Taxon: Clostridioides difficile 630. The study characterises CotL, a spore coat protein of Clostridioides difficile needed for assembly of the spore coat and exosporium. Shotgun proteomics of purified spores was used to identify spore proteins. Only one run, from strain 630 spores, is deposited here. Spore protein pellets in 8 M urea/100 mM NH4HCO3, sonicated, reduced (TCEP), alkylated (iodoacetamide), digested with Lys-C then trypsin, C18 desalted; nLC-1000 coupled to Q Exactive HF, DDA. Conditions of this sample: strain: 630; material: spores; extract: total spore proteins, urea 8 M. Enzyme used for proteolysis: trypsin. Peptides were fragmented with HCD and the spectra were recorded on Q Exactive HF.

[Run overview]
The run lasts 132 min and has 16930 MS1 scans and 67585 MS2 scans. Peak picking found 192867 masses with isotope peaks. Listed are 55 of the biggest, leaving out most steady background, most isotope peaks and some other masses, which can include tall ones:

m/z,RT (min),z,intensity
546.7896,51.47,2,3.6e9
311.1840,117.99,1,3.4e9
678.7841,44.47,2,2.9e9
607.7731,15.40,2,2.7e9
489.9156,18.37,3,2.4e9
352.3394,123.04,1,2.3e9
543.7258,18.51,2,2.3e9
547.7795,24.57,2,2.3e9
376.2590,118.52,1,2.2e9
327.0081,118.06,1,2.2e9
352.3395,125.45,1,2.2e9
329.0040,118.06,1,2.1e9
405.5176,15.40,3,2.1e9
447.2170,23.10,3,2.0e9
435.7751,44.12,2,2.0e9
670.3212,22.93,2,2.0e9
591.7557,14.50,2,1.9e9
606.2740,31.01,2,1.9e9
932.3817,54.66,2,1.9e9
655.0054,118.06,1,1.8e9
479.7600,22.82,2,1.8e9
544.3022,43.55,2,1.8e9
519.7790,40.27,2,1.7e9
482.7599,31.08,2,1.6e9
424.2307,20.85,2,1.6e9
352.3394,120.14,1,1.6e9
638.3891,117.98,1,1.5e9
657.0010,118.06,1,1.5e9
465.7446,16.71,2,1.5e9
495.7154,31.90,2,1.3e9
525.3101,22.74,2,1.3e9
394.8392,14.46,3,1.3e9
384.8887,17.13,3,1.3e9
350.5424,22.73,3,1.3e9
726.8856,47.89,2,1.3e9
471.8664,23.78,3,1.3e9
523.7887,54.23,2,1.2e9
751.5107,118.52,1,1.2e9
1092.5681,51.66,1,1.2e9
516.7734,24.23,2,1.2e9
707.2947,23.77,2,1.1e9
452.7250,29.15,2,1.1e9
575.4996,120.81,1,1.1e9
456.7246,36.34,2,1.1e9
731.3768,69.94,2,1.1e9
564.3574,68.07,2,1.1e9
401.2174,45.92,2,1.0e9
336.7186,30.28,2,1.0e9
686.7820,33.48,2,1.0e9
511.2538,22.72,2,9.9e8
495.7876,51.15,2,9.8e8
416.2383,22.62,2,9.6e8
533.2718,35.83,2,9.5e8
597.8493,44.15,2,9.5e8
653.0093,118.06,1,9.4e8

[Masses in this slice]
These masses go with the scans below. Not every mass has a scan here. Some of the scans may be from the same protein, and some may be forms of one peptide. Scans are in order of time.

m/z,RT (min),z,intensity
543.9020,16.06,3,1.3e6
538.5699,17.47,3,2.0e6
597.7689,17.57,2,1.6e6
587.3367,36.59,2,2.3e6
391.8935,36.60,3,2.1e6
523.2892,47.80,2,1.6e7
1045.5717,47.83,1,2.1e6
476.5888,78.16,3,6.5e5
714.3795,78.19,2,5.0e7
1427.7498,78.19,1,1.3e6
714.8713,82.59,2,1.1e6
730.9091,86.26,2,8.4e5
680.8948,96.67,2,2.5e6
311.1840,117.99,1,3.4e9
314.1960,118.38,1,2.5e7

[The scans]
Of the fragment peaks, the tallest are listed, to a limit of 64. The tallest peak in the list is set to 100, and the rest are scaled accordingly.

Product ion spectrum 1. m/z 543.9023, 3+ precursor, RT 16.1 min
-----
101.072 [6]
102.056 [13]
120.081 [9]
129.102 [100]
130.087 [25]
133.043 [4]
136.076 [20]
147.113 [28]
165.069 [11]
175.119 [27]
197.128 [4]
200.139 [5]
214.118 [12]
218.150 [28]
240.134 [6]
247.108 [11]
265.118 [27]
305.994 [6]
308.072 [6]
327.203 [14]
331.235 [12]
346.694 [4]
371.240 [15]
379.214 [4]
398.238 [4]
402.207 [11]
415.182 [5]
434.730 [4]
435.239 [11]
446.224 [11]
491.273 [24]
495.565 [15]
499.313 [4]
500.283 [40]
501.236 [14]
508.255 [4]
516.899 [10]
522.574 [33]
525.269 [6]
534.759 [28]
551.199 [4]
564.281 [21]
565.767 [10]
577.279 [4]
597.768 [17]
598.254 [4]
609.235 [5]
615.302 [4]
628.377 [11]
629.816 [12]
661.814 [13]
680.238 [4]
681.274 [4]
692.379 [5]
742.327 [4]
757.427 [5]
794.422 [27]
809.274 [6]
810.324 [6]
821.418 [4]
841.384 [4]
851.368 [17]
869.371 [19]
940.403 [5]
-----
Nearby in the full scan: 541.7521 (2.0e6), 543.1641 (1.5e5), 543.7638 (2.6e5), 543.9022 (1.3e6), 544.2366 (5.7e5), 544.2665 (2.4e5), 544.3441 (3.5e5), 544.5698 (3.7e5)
Ion assignments: 102.056 imm. E, 133.043 imm. C(cam), 175.119 y1, 308.072 b2, 346.694 y5++, 371.240 y3-CH4SO, 402.207 y6-H2O++, 435.239 y3, 500.283 y4-CH4SO, 551.199 b4, 564.281 y4, 565.767 y9-CH4SO++, 597.768 y9++, 628.377 y5-CH4SO, 629.816 y10-CH4SO++, 661.814 y10++, 680.238 b5, 692.379 y5, 809.274 b6, 821.418 y6
Peptide call: M(+15.99)C(+57.02)KDEEEKELM(+15.99)R - 99%

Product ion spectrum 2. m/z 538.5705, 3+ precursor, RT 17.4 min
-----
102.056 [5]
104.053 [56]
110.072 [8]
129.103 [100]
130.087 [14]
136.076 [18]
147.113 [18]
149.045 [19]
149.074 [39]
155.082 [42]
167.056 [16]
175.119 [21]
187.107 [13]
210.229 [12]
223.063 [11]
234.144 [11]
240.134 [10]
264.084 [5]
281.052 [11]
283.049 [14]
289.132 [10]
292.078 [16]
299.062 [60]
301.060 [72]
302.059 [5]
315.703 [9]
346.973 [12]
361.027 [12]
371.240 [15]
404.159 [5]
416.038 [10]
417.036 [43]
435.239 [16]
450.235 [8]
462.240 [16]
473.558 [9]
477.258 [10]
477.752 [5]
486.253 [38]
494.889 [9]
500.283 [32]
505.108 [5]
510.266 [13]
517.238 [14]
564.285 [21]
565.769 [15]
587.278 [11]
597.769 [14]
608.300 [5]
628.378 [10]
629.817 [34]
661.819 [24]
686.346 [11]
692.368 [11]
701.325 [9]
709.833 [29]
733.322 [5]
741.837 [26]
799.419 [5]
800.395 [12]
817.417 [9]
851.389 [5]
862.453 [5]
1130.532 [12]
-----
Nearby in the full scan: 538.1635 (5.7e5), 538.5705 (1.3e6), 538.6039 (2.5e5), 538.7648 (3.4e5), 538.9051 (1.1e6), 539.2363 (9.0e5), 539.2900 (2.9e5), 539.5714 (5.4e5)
Relative to scan 1, this peptide measures about 16.00 Da lighter. The peaks in common include that scan's y1, y3, y4, y5, y9++ and y10++. Shifted by that mass: scan 1's b2 to 292.078.
Ion assignments: 102.056 imm. E, 104.053 imm. M, 175.119 y1, 264.084 a2, 292.078 b2, 371.240 y3-CH4SO, 435.239 y3, 494.889 y11+++, 500.283 y4-CH4SO, 517.238 precursor-CH4SO+++, 564.285 y4, 565.769 y9-CH4SO++, 597.769 y9++, 628.378 y5-CH4SO, 629.817 y10-CH4SO++, 661.819 y10++, 692.368 y5, 709.833 y11-CH4SO++, 733.322 y11-NH3++, 741.837 y11++, 1130.532 y9-CH4SO
Peptide call: MC(+57.02)KDEEEKELM(+15.99)R - 99%

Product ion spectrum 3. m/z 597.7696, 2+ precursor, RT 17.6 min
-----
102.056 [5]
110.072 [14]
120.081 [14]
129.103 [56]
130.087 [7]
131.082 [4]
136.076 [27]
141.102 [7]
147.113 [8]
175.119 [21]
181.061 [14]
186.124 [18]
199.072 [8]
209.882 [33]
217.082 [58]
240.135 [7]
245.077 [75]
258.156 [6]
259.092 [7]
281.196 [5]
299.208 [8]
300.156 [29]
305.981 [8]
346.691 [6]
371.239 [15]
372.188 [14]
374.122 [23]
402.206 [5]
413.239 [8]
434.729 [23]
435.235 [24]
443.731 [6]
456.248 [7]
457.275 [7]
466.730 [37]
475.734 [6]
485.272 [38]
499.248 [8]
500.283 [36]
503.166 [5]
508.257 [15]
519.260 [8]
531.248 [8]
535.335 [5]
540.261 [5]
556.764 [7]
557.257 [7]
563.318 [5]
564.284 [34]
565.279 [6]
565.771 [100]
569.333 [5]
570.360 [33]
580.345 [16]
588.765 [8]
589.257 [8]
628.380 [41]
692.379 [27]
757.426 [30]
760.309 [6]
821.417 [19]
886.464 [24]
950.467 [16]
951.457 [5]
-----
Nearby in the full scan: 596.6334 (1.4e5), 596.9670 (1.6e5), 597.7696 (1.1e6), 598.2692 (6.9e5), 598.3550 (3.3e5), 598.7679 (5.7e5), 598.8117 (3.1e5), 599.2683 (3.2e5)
Relative to scan 2, this peptide measures about 419.17 Da lighter. Recurring here: that scan's y1, y3, y4 and y5.
Ion assignments: 102.056 imm. E, 175.119 y1, 217.082 a2, 245.077 b2, 258.156 y2-CH4SO, 346.691 y5++, 374.122 b3, 402.206 y6-H2O++, 435.235 y3, 466.730 y7-H2O++, 475.734 y7++, 500.283 y4-CH4SO, 503.166 b4, 508.257 y8-CH4SO++, 531.248 y8-H2O++, 540.261 y8++, 564.284 y4, 565.771 precursor-CH4SO++, 588.765 precursor-H2O++, 589.257 precursor-NH3++, 628.380 y5-CH4SO, 692.379 y5, 757.426 y6-CH4SO, 760.309 b6, 821.417 y6, 886.464 y7-CH4SO, 950.467 y7
Peptide call: DEEEKELM(+15.99)R - 99%

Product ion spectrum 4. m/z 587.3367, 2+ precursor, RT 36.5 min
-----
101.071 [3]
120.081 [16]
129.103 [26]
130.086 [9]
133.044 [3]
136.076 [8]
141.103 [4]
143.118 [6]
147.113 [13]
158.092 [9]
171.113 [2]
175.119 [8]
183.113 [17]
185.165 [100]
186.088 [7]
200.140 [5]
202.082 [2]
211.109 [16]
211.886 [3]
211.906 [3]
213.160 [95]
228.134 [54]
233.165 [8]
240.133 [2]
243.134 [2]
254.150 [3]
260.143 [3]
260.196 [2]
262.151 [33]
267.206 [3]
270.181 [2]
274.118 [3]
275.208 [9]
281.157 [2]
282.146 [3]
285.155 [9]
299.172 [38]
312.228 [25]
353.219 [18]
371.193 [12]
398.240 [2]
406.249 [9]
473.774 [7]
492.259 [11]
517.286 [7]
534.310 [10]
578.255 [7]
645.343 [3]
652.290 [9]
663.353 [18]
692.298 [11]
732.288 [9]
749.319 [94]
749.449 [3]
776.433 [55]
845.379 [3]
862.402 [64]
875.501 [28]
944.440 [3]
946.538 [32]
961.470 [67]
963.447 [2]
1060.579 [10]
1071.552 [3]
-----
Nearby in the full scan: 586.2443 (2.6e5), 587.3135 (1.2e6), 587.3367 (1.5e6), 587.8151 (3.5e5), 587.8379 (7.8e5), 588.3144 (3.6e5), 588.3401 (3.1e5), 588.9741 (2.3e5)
Ion assignments: 101.071 imm. Q, 129.103 y1-H2O, 130.086 y1-NH3, 147.113 y1, 200.140 a2, 211.109 b2-NH3, 228.134 b2, 275.208 y2, 282.146 b3-NH3, 285.155 int(NAV), 299.172 b3, 371.193 int(LEQ), 398.240 b4, 406.249 y3, 473.774 y8++, 517.286 y4-NH3, 534.310 y4, 645.343 y5-H2O, 663.353 y5, 776.433 y6, 875.501 y7, 946.538 y8, 1060.579 y9
Peptide call: LNAVLEQMKK - 99%

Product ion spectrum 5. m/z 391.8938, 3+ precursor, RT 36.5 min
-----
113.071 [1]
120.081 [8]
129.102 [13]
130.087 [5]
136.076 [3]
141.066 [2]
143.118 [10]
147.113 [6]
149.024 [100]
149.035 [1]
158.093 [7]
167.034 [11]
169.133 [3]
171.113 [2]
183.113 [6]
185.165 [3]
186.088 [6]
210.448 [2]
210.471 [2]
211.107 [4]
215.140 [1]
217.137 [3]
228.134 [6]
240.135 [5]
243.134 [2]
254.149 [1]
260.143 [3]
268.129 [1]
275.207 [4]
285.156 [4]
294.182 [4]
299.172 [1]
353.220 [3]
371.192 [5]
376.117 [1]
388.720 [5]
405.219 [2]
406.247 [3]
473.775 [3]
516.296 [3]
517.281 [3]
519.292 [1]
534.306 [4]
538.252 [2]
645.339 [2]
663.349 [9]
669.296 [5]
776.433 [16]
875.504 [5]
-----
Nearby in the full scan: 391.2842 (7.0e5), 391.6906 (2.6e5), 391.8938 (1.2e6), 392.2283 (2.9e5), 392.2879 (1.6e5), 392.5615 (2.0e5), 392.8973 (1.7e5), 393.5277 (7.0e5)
Same neutral mass as scan 4, at another charge and at about the same time. Shared peaks include scan 4's y1, y2, y3, y4, y5, y6, y7 and y8++.
Ion assignments: 129.102 y1-H2O, 130.087 y1-NH3, 147.113 y1, 211.107 b2-NH3, 228.134 b2, 275.207 y2, 285.156 int(NAV), 299.172 b3, 371.192 int(LEQ), 388.720 y6++, 406.247 y3, 473.775 y8++, 516.296 y4-H2O, 517.281 y4-NH3, 534.306 y4, 645.339 y5-H2O, 663.349 y5, 776.433 y6, 875.504 y7
Peptide call: LNAVLEQMKK - 99%

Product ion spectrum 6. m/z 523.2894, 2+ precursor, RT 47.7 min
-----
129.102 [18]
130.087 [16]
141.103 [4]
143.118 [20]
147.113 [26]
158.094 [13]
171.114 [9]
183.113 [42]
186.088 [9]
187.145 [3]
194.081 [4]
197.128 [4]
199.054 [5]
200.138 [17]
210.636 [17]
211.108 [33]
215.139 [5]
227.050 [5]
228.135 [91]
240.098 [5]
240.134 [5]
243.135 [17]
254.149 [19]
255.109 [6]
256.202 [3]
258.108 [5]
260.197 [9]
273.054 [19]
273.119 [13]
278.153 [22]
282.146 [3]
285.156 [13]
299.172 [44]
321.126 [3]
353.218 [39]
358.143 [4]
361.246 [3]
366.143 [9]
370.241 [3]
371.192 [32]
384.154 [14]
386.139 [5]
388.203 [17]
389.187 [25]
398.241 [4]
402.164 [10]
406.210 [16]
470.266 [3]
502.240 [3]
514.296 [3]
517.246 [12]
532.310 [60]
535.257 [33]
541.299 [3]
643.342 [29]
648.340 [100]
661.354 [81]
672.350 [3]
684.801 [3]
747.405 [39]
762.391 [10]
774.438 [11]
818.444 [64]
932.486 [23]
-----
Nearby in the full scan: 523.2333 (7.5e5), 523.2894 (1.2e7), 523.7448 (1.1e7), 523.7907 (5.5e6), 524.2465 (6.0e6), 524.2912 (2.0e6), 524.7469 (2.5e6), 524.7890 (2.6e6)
Against scan 4, the neutral mass is about 128.09 Da lighter. Recurring here: scan 4's b2, b3, b4 and y1. Moved by the same mass: scan 4's y3 to 278.153 (y2 here), y4 to 406.210 (y3 here), y5 to 535.257 (y4 here), y6 to 648.340 (y5 here), y7 to 747.405 (y6 here).
Ion assignments: 129.102 y1-H2O, 130.087 y1-NH3, 143.118 int(AV-CO), 147.113 y1, 158.094 int(NA-CO), 171.114 int(AV), 186.088 int(NA), 200.138 a2, 211.108 b2-NH3, 215.139 int(LE-CO), 228.135 b2, 240.098 int(EQ-H2O), 243.135 int(LE), 258.108 int(EQ), 278.153 y2, 282.146 b3-NH3, 285.156 int(NAV), 299.172 b3, 371.192 int(LEQ), 388.203 y3-H2O, 389.187 y3-NH3, 398.241 b4, 406.210 y3, 517.246 y4-H2O, 535.257 y4, 648.340 y5, 747.405 y6, 818.444 y7, 932.486 y8
Peptide call: LNAVLEQMK - 99%

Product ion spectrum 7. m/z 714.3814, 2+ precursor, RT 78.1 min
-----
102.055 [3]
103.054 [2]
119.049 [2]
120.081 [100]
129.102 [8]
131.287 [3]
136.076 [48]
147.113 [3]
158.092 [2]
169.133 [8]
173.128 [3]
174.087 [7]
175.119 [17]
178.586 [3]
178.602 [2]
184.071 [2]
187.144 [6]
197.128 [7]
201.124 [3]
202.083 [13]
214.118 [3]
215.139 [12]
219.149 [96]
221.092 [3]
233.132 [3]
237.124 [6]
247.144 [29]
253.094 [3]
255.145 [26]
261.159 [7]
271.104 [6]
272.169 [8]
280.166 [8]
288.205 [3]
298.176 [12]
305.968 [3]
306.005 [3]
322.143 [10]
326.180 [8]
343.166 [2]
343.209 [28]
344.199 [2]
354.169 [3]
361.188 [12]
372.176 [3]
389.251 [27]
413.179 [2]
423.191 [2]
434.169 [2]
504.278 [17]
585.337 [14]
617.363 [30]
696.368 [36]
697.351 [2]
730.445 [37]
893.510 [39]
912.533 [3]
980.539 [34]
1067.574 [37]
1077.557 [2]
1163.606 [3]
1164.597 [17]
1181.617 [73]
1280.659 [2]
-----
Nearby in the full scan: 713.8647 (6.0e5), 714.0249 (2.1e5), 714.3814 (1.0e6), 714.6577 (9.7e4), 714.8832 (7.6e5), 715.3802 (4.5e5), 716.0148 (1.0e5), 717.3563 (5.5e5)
Ion assignments: 120.081 imm. F, 136.076 imm. Y, 158.092 y1-NH3, 174.087 int(NS-CO), 175.119 y1, 184.071 int(NS-H2O), 187.144 int(TL-CO), 197.128 int(TL-H2O), 202.083 int(NS), 214.118 int(VN), 215.139 int(TL), 219.149 a2, 247.144 b2, 288.205 y2, 361.188 b3, 389.251 y3, 504.278 y4, 617.363 y5, 730.445 y6, 893.510 y7, 980.539 y8, 1067.574 y9, 1163.606 y10-H2O, 1164.597 y10-NH3, 1181.617 y10
Peptide call: FVNSSYIIDTLR - 99%

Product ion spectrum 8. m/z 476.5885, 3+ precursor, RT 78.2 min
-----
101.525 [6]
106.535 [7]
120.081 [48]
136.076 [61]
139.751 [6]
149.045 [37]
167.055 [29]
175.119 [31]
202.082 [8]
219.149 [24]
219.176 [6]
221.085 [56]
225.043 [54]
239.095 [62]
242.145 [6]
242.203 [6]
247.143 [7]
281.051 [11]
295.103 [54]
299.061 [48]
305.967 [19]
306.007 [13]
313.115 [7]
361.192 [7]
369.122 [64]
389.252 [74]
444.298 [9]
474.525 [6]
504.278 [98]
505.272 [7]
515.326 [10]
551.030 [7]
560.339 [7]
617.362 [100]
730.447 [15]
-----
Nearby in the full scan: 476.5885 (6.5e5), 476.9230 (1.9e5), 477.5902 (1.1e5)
The same neutral mass as scan 7, in a different charge state and at about the same time. Recurring here: scan 7's b2, b3, y1, y3, y4, y5 and y6.
Ion assignments: 120.081 imm. F, 136.076 imm. Y, 175.119 y1, 202.082 int(NS), 219.149 a2, 247.143 b2, 361.192 b3, 389.252 y3, 504.278 y4, 617.362 y5, 730.447 y6
Peptide call: FVNSSYIIDTLR - 99%

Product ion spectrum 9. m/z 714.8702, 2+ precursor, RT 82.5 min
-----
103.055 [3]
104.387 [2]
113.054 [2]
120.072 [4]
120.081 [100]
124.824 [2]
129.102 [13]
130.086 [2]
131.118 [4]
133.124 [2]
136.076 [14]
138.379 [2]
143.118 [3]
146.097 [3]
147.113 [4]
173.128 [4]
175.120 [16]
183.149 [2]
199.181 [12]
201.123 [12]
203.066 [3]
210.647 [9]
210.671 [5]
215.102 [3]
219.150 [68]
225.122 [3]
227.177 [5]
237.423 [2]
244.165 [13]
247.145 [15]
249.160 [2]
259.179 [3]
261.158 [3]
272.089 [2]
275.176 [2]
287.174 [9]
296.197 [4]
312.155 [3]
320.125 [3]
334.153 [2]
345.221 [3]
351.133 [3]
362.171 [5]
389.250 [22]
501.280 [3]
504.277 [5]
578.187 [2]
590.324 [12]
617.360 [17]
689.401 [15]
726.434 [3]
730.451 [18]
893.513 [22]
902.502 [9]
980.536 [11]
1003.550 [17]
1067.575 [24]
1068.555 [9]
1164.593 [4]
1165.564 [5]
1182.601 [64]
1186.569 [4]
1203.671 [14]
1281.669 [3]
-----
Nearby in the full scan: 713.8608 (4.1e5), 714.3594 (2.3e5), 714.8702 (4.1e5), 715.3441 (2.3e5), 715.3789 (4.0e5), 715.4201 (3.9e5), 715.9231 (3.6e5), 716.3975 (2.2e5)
Compared with scan 7, the neutral mass is about 0.98 Da heavier. Shared peaks include that scan's y1, y3, y4, y5, y6, y7, y8 and y9. Shifted by that mass: scan 7's b3 to 362.171, y10 to 1182.601.
Ion assignments: 120.081 imm. F, 136.076 imm. Y, 175.120 y1, 199.181 int(II-CO), 203.066 int(N(+0.98)S), 215.102 int(VN(+0.98)), 219.150 a2, 227.177 int(II), 247.145 b2, 362.171 b3, 389.250 y3, 504.277 y4, 617.360 y5, 730.451 y6, 893.513 y7, 980.536 y8, 1067.575 y9, 1164.593 y10-H2O, 1165.564 y10-NH3, 1182.601 y10, 1281.669 y11
Peptide call: FVN(+0.98)SSYIIDTLR - 99%

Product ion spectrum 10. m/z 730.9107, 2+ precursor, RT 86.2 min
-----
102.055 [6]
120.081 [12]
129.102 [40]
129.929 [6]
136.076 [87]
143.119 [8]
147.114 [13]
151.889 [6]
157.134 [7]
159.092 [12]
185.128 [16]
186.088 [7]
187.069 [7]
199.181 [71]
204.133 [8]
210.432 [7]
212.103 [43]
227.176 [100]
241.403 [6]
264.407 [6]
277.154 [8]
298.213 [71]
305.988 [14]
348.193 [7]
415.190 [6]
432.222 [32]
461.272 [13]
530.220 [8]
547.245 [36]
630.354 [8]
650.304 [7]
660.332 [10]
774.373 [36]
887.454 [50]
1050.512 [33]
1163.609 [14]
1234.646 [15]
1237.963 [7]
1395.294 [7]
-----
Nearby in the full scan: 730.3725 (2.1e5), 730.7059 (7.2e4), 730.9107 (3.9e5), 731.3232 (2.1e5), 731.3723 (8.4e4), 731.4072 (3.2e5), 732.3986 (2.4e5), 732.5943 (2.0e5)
Ion assignments: 129.102 y1-H2O, 136.076 imm. Y, 147.114 y1, 157.134 int(LA-CO), 185.128 int(LA), 199.181 a2, 227.176 b2, 277.154 int(LY), 298.213 b3, 348.193 int(ALY), 415.190 y4-NH3, 432.222 y4, 530.220 y5-NH3, 547.245 y5, 660.332 y6, 774.373 y7, 887.454 y8, 1050.512 y9, 1163.609 y10, 1234.646 y11
Peptide call: LLALYLNLN(+0.98)GNNK - 98%

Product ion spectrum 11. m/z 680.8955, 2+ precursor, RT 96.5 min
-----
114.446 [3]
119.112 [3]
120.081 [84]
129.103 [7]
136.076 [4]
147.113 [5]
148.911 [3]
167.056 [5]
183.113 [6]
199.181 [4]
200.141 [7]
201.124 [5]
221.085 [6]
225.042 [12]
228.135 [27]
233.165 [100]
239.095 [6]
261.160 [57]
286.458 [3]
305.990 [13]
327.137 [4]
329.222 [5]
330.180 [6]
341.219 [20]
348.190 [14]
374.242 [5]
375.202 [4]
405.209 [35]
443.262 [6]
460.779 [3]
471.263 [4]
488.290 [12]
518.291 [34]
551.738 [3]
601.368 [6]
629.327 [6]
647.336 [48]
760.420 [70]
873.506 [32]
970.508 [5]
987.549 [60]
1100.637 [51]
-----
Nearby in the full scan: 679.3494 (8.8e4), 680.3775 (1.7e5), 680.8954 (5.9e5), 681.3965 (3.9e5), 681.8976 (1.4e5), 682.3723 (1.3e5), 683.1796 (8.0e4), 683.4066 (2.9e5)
Ion assignments: 120.081 imm. F, 129.103 y1-H2O, 147.113 y1, 200.141 int(LN-CO), 228.135 int(LN), 233.165 a2, 261.160 b2, 330.180 y4-H2O, 341.219 int(LLN), 348.190 y4, 374.242 b3, 405.209 y5, 471.263 b4-NH3, 488.290 b4, 518.291 y6, 601.368 b5, 629.327 y7-H2O, 647.336 y7, 760.420 y8, 873.506 y9, 970.508 y10-NH3, 987.549 y10, 1100.637 y11
Peptide call: FLLNLIELGGGSK - 99%

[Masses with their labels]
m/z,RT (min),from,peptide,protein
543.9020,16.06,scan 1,M(+15.99)C(+57.02)KDEEEKELM(+15.99)R,"Peptidase, M24 family (Q182U6)"
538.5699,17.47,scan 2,MC(+57.02)KDEEEKELM(+15.99)R,"Peptidase, M24 family (Q182U6)"
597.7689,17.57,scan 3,DEEEKELM(+15.99)R,"Peptidase, M24 family (Q182U6)"
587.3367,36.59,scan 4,LNAVLEQMKK,"Peptidase, M24 family (Q182U6)"
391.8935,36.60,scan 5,LNAVLEQMKK,"Peptidase, M24 family (Q182U6)"
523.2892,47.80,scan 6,LNAVLEQMK,"Peptidase, M24 family (Q182U6)"
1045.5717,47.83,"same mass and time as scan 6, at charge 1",LNAVLEQMK,"Peptidase, M24 family (Q182U6)"
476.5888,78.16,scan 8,FVNSSYIIDTLR,"Peptidase, M24 family (Q182U6)"
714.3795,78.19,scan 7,FVNSSYIIDTLR,"Peptidase, M24 family (Q182U6)"
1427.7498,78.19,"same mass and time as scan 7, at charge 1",FVNSSYIIDTLR,"Peptidase, M24 family (Q182U6)"
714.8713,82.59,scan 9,FVN(+0.98)SSYIIDTLR,"Peptidase, M24 family (Q182U6)"
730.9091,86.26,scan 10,LLALYLNLN(+0.98)GNNK,"Peptidase, M24 family (Q182U6)"
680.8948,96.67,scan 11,FLLNLIELGGGSK,"Peptidase, M24 family (Q182U6)"
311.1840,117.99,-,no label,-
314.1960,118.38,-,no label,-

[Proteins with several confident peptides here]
- Scans 1, 2, 3, 4, 5, 6, 7, 8, 9, 10 and 11: 7 peptides of Peptidase, M24 family (CD630_26130, Q182U6). These scans cover residues 6-15, 43-55 and 105-141 of its 358 residues.